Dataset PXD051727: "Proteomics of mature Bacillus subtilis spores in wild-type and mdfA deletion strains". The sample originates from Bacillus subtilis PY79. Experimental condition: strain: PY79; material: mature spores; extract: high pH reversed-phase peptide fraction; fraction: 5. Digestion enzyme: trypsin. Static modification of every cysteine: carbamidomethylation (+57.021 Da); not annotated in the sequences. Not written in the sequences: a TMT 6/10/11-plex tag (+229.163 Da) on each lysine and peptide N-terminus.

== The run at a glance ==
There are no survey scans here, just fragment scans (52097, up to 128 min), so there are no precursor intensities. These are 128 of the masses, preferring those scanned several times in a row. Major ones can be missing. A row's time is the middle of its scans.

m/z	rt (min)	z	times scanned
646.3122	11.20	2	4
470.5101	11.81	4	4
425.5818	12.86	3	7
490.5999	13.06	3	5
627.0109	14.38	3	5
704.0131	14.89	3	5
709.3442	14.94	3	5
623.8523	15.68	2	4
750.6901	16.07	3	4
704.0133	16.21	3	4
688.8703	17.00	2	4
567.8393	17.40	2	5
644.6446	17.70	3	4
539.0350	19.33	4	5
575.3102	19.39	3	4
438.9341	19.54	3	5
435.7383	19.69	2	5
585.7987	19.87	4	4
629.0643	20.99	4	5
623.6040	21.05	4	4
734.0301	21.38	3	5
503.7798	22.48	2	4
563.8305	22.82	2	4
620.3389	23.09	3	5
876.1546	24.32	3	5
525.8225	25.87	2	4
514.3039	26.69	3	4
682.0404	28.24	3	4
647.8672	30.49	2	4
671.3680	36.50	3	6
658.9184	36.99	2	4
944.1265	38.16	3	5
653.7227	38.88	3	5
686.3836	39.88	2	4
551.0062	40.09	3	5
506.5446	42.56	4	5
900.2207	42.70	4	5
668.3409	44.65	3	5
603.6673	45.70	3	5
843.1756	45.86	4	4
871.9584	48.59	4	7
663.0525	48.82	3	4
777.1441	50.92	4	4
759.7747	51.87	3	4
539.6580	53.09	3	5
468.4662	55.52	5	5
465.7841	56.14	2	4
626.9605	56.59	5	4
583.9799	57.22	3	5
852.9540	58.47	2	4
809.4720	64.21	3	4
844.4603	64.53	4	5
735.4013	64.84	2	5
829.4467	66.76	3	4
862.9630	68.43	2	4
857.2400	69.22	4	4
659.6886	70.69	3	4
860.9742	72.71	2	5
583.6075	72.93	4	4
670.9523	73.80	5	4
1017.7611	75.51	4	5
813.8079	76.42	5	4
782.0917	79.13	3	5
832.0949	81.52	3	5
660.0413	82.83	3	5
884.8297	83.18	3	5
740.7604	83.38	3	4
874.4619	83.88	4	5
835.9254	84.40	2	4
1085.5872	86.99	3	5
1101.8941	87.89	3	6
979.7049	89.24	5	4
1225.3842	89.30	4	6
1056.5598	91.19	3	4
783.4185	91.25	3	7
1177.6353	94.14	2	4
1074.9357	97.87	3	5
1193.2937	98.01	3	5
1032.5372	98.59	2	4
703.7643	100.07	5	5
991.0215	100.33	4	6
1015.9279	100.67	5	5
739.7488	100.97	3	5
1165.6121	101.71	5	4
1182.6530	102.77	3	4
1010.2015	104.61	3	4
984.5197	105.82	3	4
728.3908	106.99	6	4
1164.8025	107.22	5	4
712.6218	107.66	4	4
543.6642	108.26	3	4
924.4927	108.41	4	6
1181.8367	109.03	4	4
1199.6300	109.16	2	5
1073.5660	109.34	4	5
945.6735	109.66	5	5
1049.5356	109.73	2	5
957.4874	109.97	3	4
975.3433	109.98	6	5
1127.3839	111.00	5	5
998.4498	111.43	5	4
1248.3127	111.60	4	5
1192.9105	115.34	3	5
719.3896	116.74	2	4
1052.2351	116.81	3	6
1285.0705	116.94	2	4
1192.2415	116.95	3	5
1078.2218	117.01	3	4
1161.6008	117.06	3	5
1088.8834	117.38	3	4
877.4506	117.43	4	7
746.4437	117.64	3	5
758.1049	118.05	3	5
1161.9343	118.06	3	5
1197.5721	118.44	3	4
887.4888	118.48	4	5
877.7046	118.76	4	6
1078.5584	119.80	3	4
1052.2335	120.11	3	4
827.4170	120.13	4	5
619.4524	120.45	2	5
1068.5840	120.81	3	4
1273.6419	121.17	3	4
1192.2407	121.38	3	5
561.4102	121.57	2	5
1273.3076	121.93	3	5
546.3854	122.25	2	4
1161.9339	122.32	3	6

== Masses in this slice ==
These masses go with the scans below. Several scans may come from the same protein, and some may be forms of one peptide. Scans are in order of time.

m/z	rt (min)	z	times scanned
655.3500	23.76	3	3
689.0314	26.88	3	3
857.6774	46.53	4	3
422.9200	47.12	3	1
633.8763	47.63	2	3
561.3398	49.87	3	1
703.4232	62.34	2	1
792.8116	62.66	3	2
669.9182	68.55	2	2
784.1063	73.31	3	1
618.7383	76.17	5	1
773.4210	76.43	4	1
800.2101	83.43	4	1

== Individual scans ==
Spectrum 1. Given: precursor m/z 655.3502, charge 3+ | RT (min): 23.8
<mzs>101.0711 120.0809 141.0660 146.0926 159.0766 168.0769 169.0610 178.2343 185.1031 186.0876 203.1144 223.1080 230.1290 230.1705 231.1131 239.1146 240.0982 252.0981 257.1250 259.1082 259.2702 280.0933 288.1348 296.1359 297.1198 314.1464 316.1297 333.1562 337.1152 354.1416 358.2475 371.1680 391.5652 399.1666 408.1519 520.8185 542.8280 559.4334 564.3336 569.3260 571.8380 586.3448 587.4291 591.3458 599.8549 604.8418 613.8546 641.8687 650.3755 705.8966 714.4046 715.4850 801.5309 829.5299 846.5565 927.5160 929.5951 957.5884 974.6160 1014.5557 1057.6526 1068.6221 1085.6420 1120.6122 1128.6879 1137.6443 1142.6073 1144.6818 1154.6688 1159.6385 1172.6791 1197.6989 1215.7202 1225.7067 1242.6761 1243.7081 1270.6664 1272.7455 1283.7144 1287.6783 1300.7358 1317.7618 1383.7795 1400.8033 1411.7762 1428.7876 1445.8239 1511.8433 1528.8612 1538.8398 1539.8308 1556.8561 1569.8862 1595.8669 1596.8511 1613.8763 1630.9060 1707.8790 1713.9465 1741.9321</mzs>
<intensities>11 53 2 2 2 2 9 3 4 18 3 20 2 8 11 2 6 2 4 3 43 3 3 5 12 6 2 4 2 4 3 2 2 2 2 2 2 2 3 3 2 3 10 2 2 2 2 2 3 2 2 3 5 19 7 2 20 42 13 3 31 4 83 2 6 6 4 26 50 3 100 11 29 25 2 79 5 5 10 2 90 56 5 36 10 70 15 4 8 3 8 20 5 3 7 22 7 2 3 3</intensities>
Assigned peaks: 101.0711: Q immonium; 120.0809: F immonium; 141.0660: internal SA-H2O; 159.0766: internal SA; 186.0876: internal GQ; 223.1080: y2; 230.1705: cleaved tag; 257.1250: internal QQ; 314.1464: internal GQQ; 333.1562: y3-H2O; 358.2475: b2²⁺; 371.1680: internal QNQ; 559.4334: a1; 587.4291: b1; 613.8546: b7-NH3²⁺; 641.8687: b8-H2O²⁺; 705.8966: b9-H2O²⁺; 715.4850: b2; 801.5309: a3; 829.5299: b3; 929.5951: a4; 957.5884: b4; 1057.6526: a5; 1068.6221: b5-NH3; 1085.6420: b5; 1144.6818: a6; 1154.6688: b6-H2O; 1172.6791: b6; 1215.7202: a7; 1225.7067: b7-H2O; 1243.7081: b7; 1272.7455: a8; 1283.7144: b8-NH3; 1300.7358: b8; 1400.8033: a9; 1411.7762: b9-NH3; 1428.7876: b9; 1528.8612: a10; 1538.8398: b10-H2O; 1539.8308: b10-NH3; 1556.8561: b10; 1595.8669: b11-H2O; 1596.8511: b11-NH3; 1613.8763: b11; 1713.9465: a12; 1741.9321: b12
Peptide call: KQNQQSAGQQGQFG (confidence 99%)
From: Small, acid-soluble spore protein gamma-type (sspE, P07784)

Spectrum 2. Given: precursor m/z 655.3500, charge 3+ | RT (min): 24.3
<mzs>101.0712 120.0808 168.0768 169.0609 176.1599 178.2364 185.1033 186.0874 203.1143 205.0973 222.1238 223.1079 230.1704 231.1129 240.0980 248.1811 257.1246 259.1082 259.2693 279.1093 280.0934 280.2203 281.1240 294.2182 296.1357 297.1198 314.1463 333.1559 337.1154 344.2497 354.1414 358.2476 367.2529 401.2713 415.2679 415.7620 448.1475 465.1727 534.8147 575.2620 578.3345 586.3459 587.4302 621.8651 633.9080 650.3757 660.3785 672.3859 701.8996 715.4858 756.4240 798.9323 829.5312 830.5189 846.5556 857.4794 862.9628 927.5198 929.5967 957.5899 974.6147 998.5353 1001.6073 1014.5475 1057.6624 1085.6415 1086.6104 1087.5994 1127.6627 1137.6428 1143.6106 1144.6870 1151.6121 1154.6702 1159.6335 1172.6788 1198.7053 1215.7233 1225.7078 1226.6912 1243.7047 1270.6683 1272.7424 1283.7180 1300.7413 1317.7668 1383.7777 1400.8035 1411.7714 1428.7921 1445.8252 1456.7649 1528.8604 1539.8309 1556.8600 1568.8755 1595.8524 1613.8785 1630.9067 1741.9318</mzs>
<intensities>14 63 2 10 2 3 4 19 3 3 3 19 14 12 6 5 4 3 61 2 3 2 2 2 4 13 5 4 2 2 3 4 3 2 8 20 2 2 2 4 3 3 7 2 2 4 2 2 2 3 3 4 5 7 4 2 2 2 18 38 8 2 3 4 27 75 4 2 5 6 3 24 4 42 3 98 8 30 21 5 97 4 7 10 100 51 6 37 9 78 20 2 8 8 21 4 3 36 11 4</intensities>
The same precursor as scan 1. Shared peaks include scan 1's b6, b7, b8, b9, b10, b11, b12 and y2.
Assigned peaks: 101.0712: Q immonium; 120.0808: F immonium; 186.0874: internal GQ; 205.0973: y2-H2O; 223.1079: y2; 230.1704: cleaved tag; 257.1246: internal QQ; 294.2182: b1²⁺; 314.1463: internal GQQ; 333.1559: y3-H2O; 358.2476: b2²⁺; 415.2679: b3²⁺; 534.8147: b5-NH3²⁺; 578.3345: b6-NH3²⁺; 587.4302: b1; 715.4858: b2; 798.9323: b11-NH3²⁺; 829.5312: b3; 862.9628: b12-NH3²⁺; 929.5967: a4; 957.5899: b4; 1085.6415: b5; 1144.6870: a6; 1154.6702: b6-H2O; 1172.6788: b6; 1215.7233: a7; 1225.7078: b7-H2O; 1226.6912: b7-NH3; 1243.7047: b7; 1272.7424: a8; 1283.7180: b8-NH3; 1300.7413: b8; 1400.8035: a9; 1411.7714: b9-NH3; 1428.7921: b9; 1528.8604: a10; 1539.8309: b10-NH3; 1556.8600: b10; 1595.8524: b11-H2O; 1613.8785: b11; 1741.9318: b12
Peptide call: KQNQQSAGQQGQFG (confidence 99%)
From: Small, acid-soluble spore protein gamma-type (sspE, P07784)

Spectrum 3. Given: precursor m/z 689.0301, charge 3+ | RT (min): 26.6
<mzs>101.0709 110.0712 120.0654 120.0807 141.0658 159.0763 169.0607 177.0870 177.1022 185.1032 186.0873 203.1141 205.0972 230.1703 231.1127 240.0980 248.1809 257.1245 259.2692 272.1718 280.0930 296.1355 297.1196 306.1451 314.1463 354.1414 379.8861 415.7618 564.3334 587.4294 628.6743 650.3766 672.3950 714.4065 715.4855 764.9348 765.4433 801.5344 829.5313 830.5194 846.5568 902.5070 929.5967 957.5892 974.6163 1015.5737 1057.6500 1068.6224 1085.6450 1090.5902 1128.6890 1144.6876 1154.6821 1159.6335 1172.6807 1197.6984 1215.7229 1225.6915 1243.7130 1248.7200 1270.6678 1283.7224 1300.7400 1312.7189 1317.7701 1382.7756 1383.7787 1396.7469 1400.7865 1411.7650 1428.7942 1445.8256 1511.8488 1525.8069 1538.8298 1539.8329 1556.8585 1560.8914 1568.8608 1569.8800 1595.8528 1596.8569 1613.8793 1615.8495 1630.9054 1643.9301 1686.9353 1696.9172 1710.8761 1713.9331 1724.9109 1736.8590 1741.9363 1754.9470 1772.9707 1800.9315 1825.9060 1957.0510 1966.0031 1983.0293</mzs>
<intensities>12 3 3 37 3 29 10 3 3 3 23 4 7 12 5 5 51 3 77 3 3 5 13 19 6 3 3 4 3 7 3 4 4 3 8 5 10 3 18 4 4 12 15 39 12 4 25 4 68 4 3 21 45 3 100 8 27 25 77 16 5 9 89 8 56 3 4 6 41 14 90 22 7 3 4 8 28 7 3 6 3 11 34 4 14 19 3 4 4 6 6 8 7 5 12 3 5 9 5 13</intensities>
Compared with scan 1, this peptide measures about 101.04 Da heavier. Recurring here: scan 1's b5, b6, b7, b8, b9, b10, b11 and b12.
Assigned peaks: 101.0709: Q immonium; 120.0654: y1; 120.0807: F immonium; 159.0763: y2-H2O; 177.0870: y2; 177.1022: internal FG-CO; 186.0873: internal GQ; 205.0972: internal FG; 230.1703: cleaved tag; 257.1245: internal QQ; 306.1451: y3-H2O; 314.1463: internal GQQ; 587.4294: b1; 715.4855: b2; 801.5344: a3; 829.5313: b3; 929.5967: a4; 957.5892: b4; 1057.6500: a5; 1068.6224: b5-NH3; 1085.6450: b5; 1144.6876: a6; 1172.6807: b6; 1215.7229: a7; 1243.7130: b7; 1283.7224: b8-NH3; 1300.7400: b8; 1411.7650: b9-NH3; 1428.7942: b9; 1539.8329: b10-NH3; 1556.8585: b10; 1595.8528: b11-H2O; 1596.8569: b11-NH3; 1613.8793: b11; 1713.9331: a12; 1724.9109: b12-NH3; 1741.9363: b12
Peptide call: KQNQQSAGQQGQFGT (confidence 99%)
From: Small, acid-soluble spore protein gamma-type (sspE, P07784)

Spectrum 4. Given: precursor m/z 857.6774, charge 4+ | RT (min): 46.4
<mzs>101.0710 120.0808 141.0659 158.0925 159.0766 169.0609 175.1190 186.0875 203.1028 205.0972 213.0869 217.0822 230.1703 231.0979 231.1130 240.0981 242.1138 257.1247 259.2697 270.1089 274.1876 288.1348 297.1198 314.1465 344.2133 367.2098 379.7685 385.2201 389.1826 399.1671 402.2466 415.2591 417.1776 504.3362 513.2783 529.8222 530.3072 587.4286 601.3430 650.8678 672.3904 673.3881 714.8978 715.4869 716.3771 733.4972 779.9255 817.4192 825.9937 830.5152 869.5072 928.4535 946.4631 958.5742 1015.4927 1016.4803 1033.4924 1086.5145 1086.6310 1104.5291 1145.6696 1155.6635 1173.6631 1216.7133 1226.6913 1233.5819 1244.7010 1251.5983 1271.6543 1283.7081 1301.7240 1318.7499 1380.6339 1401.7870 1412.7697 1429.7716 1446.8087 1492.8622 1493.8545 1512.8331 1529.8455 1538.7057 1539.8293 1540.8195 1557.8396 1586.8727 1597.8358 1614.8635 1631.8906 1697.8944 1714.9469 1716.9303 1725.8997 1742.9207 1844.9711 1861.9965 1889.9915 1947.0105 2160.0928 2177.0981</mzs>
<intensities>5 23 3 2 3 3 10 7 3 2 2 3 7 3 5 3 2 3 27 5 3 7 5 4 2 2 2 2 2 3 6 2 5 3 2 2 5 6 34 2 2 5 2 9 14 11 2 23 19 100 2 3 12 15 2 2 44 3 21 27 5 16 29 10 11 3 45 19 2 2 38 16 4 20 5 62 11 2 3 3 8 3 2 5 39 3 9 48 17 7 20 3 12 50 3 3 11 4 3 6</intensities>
Assigned peaks: 101.0710: Q immonium; 120.0808: F immonium; 141.0659: internal SA-H2O; 158.0925: y1-NH3; 159.0766: internal SA; 175.1190: y1; 186.0875: internal GQ; 203.1028: internal TE-CO; 205.0972: internal FG; 213.0869: internal TE-H2O; 217.0822: internal SE; 230.1703: cleaved tag; 231.0979: internal TE; 257.1247: internal QQ; 274.1876: y2; 314.1465: internal GQQ; 385.2201: y3-NH3; 402.2466: y3; 513.2783: y4-NH3; 530.3072: y4; 587.4286: b1; 601.3430: y5; 715.4869: b2; 817.4192: y7; 830.5152: b3; 928.4535: y8-H2O; 946.4631: y8; 958.5742: b4; 1033.4924: y9; 1086.5145: y10-H2O; 1086.6310: b5; 1104.5291: y10; 1145.6696: a6; 1155.6635: b6-H2O; 1173.6631: b6; 1216.7133: a7; 1226.6913: b7-H2O; 1233.5819: y11-H2O; 1244.7010: b7; 1251.5983: y11; 1283.7081: b8-H2O; 1301.7240: b8; 1380.6339: y12; 1401.7870: a9; 1429.7716: b9; 1529.8455: a10; 1538.7057: y14; 1539.8293: b10-H2O; 1540.8195: b10-NH3; 1557.8396: b10; 1586.8727: a11; 1597.8358: b11-NH3; 1614.8635: b11; 1725.8997: b12-NH3; 1742.9207: b12; 1861.9965: a13; 1889.9915: b13; 1947.0105: b14; 2160.0928: b16-NH3; 2177.0981: b16
Peptide call: KQN(deam)QQSAGQQGQFGTEFASETDAQQVR (confidence 95%)
From: Small, acid-soluble spore protein gamma-type (sspE, P07784)

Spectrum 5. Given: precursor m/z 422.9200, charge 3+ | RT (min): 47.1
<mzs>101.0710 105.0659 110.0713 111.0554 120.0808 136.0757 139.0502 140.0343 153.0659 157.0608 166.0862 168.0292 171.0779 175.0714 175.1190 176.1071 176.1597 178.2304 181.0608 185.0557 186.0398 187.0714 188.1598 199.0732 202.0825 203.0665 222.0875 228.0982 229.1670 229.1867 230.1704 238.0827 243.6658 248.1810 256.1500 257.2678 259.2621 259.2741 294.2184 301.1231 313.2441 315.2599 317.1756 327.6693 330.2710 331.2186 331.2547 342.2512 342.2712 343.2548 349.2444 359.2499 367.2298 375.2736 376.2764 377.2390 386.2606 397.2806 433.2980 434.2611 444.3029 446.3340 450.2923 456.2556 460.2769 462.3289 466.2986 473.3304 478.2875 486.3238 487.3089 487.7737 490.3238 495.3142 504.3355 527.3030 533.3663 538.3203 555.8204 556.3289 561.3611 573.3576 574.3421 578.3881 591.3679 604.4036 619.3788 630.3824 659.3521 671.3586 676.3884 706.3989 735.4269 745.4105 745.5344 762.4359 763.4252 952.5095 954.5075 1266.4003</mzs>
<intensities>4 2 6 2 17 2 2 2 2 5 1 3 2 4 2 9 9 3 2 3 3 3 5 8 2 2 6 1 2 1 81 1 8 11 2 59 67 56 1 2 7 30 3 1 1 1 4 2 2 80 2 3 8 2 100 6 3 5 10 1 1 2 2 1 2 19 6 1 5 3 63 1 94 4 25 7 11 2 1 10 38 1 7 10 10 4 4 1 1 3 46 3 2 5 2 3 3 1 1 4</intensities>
Assigned peaks: 101.0710: Q immonium; 120.0808: F immonium; 175.0714: internal N(deam)S-CO; 185.0557: internal N(deam)S-H2O; 187.0714: internal AN(deam); 203.0665: internal N(deam)S; 230.1704: cleaved tag; 315.2599: a1; 343.2548: b1; 359.2499: y1-NH3; 376.2764: y1; 462.3289: a2; 486.3238: y2-H2O; 487.3089: y2-NH3; 490.3238: b2; 504.3355: y2; 533.3663: a3; 561.3611: b3; 573.3576: y3-H2O; 574.3421: y3-NH3; 591.3679: y3; 676.3884: b4; 706.3989: y4; 735.4269: a5; 745.4105: b5-H2O; 763.4252: b5
Peptide call: LFAN(deam)SQK (confidence 99%)
From: Threonine--tRNA ligase 1 (thrS, P18255)

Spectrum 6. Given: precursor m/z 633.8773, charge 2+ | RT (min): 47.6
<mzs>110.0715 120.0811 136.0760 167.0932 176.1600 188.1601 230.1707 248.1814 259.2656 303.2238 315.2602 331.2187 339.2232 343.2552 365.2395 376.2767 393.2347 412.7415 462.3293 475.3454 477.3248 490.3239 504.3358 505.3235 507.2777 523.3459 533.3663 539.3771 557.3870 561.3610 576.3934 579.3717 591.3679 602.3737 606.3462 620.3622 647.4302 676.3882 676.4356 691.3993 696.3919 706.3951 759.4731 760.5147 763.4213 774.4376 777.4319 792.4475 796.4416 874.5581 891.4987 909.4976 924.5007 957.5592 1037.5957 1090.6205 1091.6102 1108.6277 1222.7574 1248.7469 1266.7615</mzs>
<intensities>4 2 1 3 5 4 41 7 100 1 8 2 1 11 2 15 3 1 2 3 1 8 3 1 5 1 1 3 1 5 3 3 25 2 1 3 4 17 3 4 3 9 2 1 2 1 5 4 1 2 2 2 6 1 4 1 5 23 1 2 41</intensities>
The same neutral mass as scan 5, at another charge. Shared peaks include that scan's b2, b3, b4, b5, y1, y2, y3 and y4.
Assigned peaks: 120.0811: F immonium; 230.1707: cleaved tag; 315.2602: a1; 343.2552: b1; 376.2767: y1; 462.3293: a2; 490.3239: b2; 504.3358: y2; 533.3663: a3; 561.3610: b3; 591.3679: y3; 676.3882: b4; 706.3951: y4; 763.4213: b5; 777.4319: y5; 924.5007: y6
Peptide call: LFAN(deam)SQK (confidence 99%)
From: Threonine--tRNA ligase 1 (thrS, P18255)

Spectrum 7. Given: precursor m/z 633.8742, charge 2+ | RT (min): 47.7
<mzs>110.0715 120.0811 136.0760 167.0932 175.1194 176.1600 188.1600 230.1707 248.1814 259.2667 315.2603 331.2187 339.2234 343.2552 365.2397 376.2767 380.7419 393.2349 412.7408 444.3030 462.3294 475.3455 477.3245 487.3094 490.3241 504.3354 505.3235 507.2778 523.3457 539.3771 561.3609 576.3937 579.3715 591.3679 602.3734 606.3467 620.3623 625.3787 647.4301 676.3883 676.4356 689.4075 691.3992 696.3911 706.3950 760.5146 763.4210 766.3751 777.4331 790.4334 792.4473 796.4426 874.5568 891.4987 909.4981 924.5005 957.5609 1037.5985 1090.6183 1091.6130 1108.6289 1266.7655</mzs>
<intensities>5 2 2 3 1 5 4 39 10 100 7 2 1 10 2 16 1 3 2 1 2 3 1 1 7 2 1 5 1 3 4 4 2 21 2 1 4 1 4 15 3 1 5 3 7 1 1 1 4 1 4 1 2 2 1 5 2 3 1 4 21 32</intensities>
Same neutral mass as scan 5, at another charge. Recurring here: that scan's b2, b3, b4, b5, y1, y2, y3 and y4.
Assigned peaks: 120.0811: F immonium; 230.1707: cleaved tag; 315.2603: a1; 343.2552: b1; 376.2767: y1; 462.3294: a2; 487.3094: y2-NH3; 490.3241: b2; 504.3354: y2; 561.3609: b3; 591.3679: y3; 676.3883: b4; 706.3950: y4; 763.4210: b5; 777.4331: y5; 924.5005: y6
Peptide call: LFAN(deam)SQK (confidence 99%)
From: Threonine--tRNA ligase 1 (thrS, P18255)

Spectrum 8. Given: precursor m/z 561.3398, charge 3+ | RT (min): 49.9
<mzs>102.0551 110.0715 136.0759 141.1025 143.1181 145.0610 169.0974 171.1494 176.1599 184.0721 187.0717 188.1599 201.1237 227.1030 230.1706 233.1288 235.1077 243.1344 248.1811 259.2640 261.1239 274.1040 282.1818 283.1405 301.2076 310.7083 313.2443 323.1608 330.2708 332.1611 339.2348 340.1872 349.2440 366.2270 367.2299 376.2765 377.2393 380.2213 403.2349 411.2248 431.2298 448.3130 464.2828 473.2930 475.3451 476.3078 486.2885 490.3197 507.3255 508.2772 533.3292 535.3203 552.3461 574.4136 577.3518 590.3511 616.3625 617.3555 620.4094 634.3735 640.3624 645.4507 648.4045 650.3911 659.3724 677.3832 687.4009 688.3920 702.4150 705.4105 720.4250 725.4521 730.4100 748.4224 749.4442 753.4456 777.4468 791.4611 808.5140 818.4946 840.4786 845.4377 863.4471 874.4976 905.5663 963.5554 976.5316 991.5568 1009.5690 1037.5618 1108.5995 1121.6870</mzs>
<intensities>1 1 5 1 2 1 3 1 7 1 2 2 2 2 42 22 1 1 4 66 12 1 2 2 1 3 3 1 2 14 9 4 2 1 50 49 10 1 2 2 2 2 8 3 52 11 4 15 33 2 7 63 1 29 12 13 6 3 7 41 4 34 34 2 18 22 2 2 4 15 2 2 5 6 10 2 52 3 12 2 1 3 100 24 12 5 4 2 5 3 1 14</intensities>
Assigned peaks: 102.0551: E immonium; 110.0715: H immonium; 136.0759: Y immonium; 141.1025: internal PA-CO; 169.0974: internal PA; 227.1030: internal EP; 230.1706: cleaved tag; 233.1288: internal PY-CO; 235.1077: internal YA; 243.1344: internal LE; 261.1239: internal PY; 282.1818: internal PAL; 332.1611: internal PYA; 339.2348: a1; 340.1872: internal LEP; 367.2299: b1; 376.2765: y1; 380.2213: b5-H2O²⁺; 411.2248: internal PALE; 431.2298: internal PYAV; 464.2828: b2; 475.3451: y2; 507.3255: a3; 508.2772: internal PALEP; 535.3203: b3; 574.4136: y3; 620.4094: a4; 645.4507: y4; 648.4045: b4; 777.4468: b5; 808.5140: y5; 874.4976: b6; 905.5663: y6; 1009.5690: a7; 1037.5618: b7; 1108.5995: b8
Peptide call: HPALEPYAVVK (confidence 99%)
From: Probable metallophosphoesterase YsnB (ysnB, P94559)

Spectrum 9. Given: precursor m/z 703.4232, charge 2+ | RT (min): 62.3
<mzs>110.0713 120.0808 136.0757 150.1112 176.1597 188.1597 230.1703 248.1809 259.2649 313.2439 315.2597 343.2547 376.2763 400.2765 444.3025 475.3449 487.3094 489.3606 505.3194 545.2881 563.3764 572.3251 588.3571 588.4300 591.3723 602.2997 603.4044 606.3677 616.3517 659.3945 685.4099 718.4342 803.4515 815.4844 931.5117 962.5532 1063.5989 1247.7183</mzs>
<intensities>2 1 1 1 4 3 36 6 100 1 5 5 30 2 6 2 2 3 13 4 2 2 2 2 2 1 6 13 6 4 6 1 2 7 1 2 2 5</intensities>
Assigned peaks: 120.0808: F immonium; 230.1703: cleaved tag; 315.2597: a1; 343.2547: b1; 376.2763: y1; 444.3025: b2; 475.3449: y2; 563.3764: a3; 591.3723: b3; 603.4044: y4; 718.4342: y5; 803.4515: b5; 815.4844: y6; 931.5117: b7; 962.5532: y7; 1063.5989: y8
Peptide call: ITFPDGAVK (confidence 99%)
From: Threonine--tRNA ligase 1 (thrS, P18255)

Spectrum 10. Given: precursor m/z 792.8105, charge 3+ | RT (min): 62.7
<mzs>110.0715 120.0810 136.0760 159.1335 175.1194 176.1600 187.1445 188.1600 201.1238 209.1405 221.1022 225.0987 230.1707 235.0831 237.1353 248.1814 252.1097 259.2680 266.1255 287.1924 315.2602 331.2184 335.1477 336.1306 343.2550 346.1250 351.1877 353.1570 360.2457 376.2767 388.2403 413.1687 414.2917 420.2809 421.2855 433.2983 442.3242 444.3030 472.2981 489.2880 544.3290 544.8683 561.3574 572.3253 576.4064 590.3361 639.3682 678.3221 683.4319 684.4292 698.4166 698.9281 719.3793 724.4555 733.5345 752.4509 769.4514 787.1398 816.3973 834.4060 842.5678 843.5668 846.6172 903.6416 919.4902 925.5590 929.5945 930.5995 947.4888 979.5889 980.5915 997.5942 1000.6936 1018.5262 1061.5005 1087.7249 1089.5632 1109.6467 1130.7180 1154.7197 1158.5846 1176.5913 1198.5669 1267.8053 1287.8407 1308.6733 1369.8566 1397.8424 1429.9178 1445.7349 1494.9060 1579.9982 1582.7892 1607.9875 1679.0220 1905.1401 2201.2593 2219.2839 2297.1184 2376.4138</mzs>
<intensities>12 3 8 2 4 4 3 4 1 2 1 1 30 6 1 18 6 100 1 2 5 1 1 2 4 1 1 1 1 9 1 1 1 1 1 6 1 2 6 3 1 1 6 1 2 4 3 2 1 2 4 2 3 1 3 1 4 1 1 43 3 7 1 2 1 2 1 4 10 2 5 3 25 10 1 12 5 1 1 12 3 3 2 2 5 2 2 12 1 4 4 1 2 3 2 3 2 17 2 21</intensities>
Assigned peaks: 230.1707: cleaved tag; 287.1924: b1; 346.1250: internal TED; 360.2457: a2; 376.2767: y1; 388.2403: b2; 489.2880: b3; 572.3253: b4-H2O; 590.3361: b4; 719.3793: b5; 733.5345: y2; 816.3973: b6-H2O; 834.4060: b6; 846.6172: y3; 903.6416: y4; 919.4902: a7; 947.4888: b7; 1000.6936: y5; 1018.5262: b8; 1087.7249: y6; 1089.5632: b9; 1158.5846: b10-H2O; 1176.5913: b10; 1287.8407: y8; 1429.9178: y10; 2376.4138: precursor
Peptide call: GTTTEDIAASISPGLKK (confidence 90%)
From: Threonine--tRNA ligase 1 (thrS, P18255)

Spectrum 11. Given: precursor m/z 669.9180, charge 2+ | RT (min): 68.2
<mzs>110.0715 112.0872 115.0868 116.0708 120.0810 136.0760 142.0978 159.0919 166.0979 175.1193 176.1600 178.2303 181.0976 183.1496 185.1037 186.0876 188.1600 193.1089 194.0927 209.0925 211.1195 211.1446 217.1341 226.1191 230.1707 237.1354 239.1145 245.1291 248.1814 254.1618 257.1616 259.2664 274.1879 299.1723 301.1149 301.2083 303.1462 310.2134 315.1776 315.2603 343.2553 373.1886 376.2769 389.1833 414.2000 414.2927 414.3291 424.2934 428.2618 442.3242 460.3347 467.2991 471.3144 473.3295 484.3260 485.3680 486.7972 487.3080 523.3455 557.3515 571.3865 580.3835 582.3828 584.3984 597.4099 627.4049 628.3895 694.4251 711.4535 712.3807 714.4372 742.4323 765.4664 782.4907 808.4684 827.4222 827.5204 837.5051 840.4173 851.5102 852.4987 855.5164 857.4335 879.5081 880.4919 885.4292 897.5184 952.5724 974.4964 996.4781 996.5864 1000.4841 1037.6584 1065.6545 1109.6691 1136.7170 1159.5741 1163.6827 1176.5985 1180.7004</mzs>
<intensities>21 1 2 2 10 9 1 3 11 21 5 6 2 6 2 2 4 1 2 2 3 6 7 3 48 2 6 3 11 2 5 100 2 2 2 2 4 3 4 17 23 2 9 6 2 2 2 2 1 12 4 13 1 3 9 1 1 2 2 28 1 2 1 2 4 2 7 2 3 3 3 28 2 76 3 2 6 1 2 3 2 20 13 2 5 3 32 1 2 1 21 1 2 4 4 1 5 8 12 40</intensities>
Assigned peaks: 112.0872: R-NH3 immonium; 175.1193: y1; 183.1496: internal LP-CO; 186.0876: internal AN; 211.1446: internal LP; 230.1707: cleaved tag; 257.1616: y2-NH3; 274.1879: y2; 299.1723: internal ANL; 301.1149: internal N(deam)AN; 310.2134: internal PIV; 315.2603: a1; 343.2553: b1; 414.2000: internal N(deam)ANL; 414.3291: a2; 442.3242: b2; 467.2991: y4-NH3; 484.3260: y4; 557.3515: b3; 580.3835: y5-NH3; 597.4099: y5; 628.3895: b4; 694.4251: y6-NH3; 711.4535: y6; 714.4372: a5; 742.4323: b5; 765.4664: y7-NH3; 782.4907: y7; 827.5204: a6; 837.5051: b6-H2O; 855.5164: b6; 880.4919: y8-NH3; 897.5184: y8; 952.5724: b7; 996.5864: y9; 1037.6584: a8; 1065.6545: b8
Peptide call: IVN(deam)ANLPIVR (confidence 99%)
From: Threonine--tRNA ligase 1 (thrS, P18255)

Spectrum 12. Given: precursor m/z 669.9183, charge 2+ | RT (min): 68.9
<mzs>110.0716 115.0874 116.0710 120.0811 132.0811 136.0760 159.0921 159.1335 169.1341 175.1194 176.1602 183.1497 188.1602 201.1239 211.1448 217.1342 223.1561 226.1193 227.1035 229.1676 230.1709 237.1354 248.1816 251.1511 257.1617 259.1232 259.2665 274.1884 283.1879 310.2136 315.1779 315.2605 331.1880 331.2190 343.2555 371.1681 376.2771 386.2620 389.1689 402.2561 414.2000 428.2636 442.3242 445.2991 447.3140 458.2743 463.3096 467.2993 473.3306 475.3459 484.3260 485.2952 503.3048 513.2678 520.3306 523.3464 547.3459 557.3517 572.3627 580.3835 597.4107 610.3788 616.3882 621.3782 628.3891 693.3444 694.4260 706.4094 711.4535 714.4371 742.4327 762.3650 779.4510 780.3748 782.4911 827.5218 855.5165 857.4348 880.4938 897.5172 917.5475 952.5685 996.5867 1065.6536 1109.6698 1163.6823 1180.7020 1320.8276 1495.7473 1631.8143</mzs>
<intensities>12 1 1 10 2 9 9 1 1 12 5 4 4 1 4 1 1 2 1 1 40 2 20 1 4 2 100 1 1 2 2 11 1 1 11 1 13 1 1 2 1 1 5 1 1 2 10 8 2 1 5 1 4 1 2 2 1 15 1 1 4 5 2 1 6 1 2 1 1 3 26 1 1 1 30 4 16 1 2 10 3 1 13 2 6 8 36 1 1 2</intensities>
Same precursor as scan 11. Recurring here: that scan's y1, y2, y4, y5, y6, y7, y8 and y9.
Assigned peaks: 175.1194: y1; 230.1709: cleaved tag; 257.1617: y2-NH3; 274.1884: y2; 310.2136: internal PIV; 315.2605: a1; 343.2555: b1; 414.2000: internal N(deam)ANL; 442.3242: b2; 467.2993: y4-NH3; 484.3260: y4; 557.3517: b3; 580.3835: y5-NH3; 597.4107: y5; 610.3788: b4-H2O; 628.3891: b4; 694.4260: y6-NH3; 711.4535: y6; 714.4371: a5; 742.4327: b5; 782.4911: y7; 827.5218: a6; 855.5165: b6; 880.4938: y8-NH3; 897.5172: y8; 952.5685: b7; 996.5867: y9; 1065.6536: b8
Peptide call: IVN(deam)ANLPIVR (confidence 99%)
From: Threonine--tRNA ligase 1 (thrS, P18255)

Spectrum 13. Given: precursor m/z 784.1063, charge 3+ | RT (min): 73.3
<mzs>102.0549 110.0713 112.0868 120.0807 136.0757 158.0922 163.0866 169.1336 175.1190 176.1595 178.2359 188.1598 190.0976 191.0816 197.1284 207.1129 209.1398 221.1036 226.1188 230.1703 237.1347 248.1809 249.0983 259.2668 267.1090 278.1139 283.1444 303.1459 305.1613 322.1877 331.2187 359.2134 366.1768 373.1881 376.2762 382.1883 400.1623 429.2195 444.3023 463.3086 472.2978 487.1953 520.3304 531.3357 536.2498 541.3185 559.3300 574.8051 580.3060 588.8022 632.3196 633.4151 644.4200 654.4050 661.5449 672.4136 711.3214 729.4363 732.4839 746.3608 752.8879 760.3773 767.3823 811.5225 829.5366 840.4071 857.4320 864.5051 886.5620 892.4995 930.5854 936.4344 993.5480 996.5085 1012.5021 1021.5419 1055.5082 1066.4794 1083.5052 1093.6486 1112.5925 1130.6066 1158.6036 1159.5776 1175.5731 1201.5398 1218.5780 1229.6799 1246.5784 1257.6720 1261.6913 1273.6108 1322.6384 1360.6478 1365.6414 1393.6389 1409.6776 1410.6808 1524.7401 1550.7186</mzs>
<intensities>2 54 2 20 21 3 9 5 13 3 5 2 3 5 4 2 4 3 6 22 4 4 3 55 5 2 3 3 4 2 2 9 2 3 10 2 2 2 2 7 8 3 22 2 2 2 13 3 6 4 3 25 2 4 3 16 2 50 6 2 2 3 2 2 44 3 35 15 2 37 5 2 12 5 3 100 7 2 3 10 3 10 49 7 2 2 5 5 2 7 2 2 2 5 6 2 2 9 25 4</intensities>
Assigned peaks: 102.0549: E immonium; 110.0713: H immonium; 136.0757: Y immonium; 169.1336: internal PV-CO; 197.1284: internal PV; 209.1398: internal HV-CO; 230.1703: cleaved tag; 237.1347: internal HV; 249.0983: internal EH-H2O; 267.1090: internal EH; 331.2187: a1; 359.2134: b1; 366.1768: internal EHV; 376.2762: y1; 444.3023: a2; 463.3086: y2; 472.2978: b2; 487.1953: internal GYEH; 520.3304: y3; 531.3357: a3; 541.3185: b3-H2O; 559.3300: b3; 633.4151: y4; 644.4200: a4; 654.4050: b4-H2O; 672.4136: b4; 729.4363: b5; 732.4839: y5; 811.5225: y6-H2O; 829.5366: y6; 864.5051: a6; 892.4995: b6; 930.5854: y7; 993.5480: a7; 1021.5419: b7; 1093.6486: y8; 1130.6066: a8; 1158.6036: b8; 1229.6799: a9; 1257.6720: b9
Peptide call: EISLGYEHVYTPVLGSK (confidence 99%)
From: Threonine--tRNA ligase 1 (thrS, P18255)

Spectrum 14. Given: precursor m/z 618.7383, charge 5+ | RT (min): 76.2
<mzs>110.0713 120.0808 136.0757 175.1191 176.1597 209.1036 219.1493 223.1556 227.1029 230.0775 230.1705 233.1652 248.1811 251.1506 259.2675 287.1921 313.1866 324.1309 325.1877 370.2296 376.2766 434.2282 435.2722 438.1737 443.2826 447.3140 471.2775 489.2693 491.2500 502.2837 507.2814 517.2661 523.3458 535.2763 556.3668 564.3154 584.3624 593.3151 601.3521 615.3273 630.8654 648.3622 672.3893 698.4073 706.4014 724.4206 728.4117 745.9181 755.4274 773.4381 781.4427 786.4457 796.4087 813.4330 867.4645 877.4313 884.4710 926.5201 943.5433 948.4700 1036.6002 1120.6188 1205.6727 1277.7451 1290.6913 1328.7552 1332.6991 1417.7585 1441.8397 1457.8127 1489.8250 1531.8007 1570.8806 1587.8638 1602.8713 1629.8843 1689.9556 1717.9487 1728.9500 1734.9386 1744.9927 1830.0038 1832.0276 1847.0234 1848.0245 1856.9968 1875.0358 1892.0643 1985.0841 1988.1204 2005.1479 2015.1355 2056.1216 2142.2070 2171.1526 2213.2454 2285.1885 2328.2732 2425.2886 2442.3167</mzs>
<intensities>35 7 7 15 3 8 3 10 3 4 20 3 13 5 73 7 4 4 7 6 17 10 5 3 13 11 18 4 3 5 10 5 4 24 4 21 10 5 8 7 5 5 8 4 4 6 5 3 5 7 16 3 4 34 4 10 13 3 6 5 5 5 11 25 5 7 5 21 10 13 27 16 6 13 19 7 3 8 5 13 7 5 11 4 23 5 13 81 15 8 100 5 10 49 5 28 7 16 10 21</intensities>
Assigned peaks: 110.0713: H immonium; 120.0808: F immonium; 175.1191: y1; 209.1036: internal AH; 223.1556: internal HI-CO; 230.0775: internal ND; 230.1705: cleaved tag; 251.1506: internal HI; 287.1921: b1; 324.1309: internal DAH; 370.2296: b2-CH4SO; 434.2282: b2; 435.2722: y3; 438.1737: internal NDAH; 471.2775: b3-CH4SO; 507.2814: a3; 517.2661: b3-H2O; 535.2763: b3; 564.3154: y4; 584.3624: b4-CH4SO; 630.8654: y8-NH3²⁺; 648.3622: b4; 698.4073: b5-CH4SO; 813.4330: b6-CH4SO; 877.4313: b6; 884.4710: b7-CH4SO; 926.5201: internal PDQIKD; 948.4700: b7; 1036.6002: y6; 1277.7451: y8; 1489.8250: y10; 1744.9927: y12; 1875.0358: y13-NH3; 1892.0643: y13; 1988.1204: y14-NH3; 2005.1479: y14; 2142.2070: y15; 2213.2454: y16; 2328.2732: y17; 2425.2886: y18-NH3; 2442.3167: y18
Peptide call: GM(ox)TLNDAHIFVRPDQIKDEFIR (confidence 99%)
From: Threonine--tRNA ligase 1 (thrS, P18255)

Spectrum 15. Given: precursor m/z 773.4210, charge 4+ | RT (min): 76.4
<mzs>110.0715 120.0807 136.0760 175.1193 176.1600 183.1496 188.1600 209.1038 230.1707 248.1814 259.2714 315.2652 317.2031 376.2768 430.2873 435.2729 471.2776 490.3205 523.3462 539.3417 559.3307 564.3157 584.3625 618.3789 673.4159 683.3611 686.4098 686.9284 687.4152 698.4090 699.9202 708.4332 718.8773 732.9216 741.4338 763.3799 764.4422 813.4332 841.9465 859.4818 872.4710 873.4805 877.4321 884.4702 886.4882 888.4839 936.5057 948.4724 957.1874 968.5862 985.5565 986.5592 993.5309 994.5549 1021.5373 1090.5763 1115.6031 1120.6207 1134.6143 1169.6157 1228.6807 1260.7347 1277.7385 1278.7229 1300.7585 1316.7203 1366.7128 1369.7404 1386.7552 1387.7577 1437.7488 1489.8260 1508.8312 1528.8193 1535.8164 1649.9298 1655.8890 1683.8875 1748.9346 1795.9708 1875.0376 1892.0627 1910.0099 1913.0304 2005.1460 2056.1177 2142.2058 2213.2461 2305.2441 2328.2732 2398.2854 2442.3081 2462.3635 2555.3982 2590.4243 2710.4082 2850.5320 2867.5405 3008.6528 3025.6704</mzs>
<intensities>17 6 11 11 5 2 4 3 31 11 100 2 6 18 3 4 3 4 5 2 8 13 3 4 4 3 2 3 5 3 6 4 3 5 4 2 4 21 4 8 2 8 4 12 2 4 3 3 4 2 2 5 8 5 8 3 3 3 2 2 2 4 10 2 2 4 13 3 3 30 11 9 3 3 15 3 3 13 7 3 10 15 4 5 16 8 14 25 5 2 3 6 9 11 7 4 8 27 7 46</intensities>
Assigned peaks: 110.0715: H immonium; 120.0807: F immonium; 175.1193: y1; 230.1707: cleaved tag; 435.2729: y3; 471.2776: b3-CH4SO; 564.3157: y4; 584.3625: b4-CH4SO; 698.4090: b5-CH4SO; 813.4332: b6-CH4SO; 877.4321: b6; 884.4702: b7-CH4SO; 948.4724: b7; 1134.6143: b9-CH4SO; 1277.7385: y8; 1489.8260: y10; 1748.9346: b14-CH4SO; 1875.0376: y13-NH3; 1892.0627: y13; 2005.1460: y14; 2142.2058: y15; 2213.2461: y16; 2328.2732: y17; 2442.3081: y18; 2462.3635: b18-CH4SO; 2555.3982: y19
Peptide call: GM(ox)TLNDAHIFVRPDQIKDEFIR selected as M+1 (confidence 99%)
From: Threonine--tRNA ligase 1 (thrS, P18255)

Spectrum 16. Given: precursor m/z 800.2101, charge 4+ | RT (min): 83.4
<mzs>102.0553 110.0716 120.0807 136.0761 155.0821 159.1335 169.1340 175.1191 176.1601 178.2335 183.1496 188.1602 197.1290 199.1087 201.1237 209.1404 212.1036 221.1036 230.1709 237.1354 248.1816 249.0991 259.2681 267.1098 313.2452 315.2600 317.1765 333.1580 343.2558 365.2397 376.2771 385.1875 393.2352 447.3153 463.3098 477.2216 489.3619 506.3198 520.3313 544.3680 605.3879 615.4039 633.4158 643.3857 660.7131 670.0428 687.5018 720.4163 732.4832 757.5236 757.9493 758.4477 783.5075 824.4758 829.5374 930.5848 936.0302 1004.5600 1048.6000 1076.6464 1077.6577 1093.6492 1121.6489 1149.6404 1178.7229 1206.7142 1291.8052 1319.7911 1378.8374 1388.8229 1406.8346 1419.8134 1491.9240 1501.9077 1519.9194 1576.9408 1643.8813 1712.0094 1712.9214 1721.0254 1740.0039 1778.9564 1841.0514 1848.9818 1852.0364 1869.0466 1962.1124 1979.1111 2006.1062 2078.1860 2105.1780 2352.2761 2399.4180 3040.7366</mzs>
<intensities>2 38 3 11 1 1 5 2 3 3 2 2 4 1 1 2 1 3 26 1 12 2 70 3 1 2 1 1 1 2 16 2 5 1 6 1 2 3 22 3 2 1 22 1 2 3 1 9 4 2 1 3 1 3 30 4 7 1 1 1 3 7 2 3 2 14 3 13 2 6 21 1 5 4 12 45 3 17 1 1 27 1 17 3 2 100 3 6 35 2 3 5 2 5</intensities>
Compared with scan 13, this peptide measures about 847.51 Da heavier. The peaks in common include that scan's y1, y2, y3, y4, y5, y6, y7 and y8. Moved by the same mass: scan 13's b1 to 1206.7142 (b6 here), b2 to 1319.7911 (b7 here), b3 to 1406.8346 (b8 here), b4 to 1519.9194 (b9 here), b5 to 1576.9408 (b10 here).
Assigned peaks: 102.0553: E immonium; 110.0716: H immonium; 136.0761: Y immonium; 169.1340: internal PV-CO; 197.1290: internal PV; 199.1087: internal TP; 201.1237: internal IS; 209.1404: internal HV-CO; 230.1709: cleaved tag; 237.1354: internal HV; 249.0991: internal EH-H2O; 267.1098: internal EH; 365.2397: a1; 376.2771: y1; 393.2352: b1; 463.3098: y2; 506.3198: b2; 520.3313: y3; 605.3879: b3; 615.4039: y4-H2O; 633.4158: y4; 720.4163: b4; 732.4832: y5; 829.5374: y6; 930.5848: y7; 1093.6492: y8; 1178.7229: a6; 1206.7142: b6; 1291.8052: a7; 1319.7911: b7; 1378.8374: a8; 1388.8229: b8-H2O; 1406.8346: b8; 1491.9240: a9; 1501.9077: b9-H2O; 1519.9194: b9; 1576.9408: b10; 1712.0094: a11; 1740.0039: b11; 1841.0514: a12; 1852.0364: b12-NH3; 1869.0466: b12; 2006.1062: b13; 2105.1780: b14; 2352.2761: b16-NH3
Peptide call: YIVDKEISLGYEHVYTPVLGSK (confidence 99%)
From: Threonine--tRNA ligase 1 (thrS, P18255)

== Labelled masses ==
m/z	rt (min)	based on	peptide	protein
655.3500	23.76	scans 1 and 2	KQNQQSAGQQGQFG	sspE
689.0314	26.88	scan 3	KQNQQSAGQQGQFGT	sspE
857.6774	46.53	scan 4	KQN(deam)QQSAGQQGQFGTEFASETDAQQVR	sspE
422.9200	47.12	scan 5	LFAN(deam)SQK	thrS
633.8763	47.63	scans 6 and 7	LFAN(deam)SQK	thrS
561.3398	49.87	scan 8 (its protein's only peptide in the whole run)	HPALEPYAVVK	ysnB (rests on one peptide)
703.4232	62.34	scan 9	ITFPDGAVK	thrS
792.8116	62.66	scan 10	GTTTEDIAASISPGLKK	thrS
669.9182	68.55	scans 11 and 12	IVN(deam)ANLPIVR	thrS
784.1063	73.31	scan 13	EISLGYEHVYTPVLGSK	thrS
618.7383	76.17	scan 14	GM(ox)TLNDAHIFVRPDQIKDEFIR	thrS
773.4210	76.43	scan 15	GM(ox)TLNDAHIFVRPDQIKDEFIR selected as M+1	thrS
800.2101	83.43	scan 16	YIVDKEISLGYEHVYTPVLGSK	thrS

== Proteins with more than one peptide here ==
- Scans 1, 2, 3 and 4: 3 peptides of Small, acid-soluble spore protein gamma-type (sspE, P07784). These scans cover residues 44-70 of its 84 residues.
- Scans 5, 6, 7, 9, 10, 11, 12, 13, 14, 15 and 16: 7 peptides of Threonine--tRNA ligase 1 (thrS, P18255). These scans cover residues 7-15, 20-36, 130-139, 255-261, 283-304 and 382-403 of its 643 residues.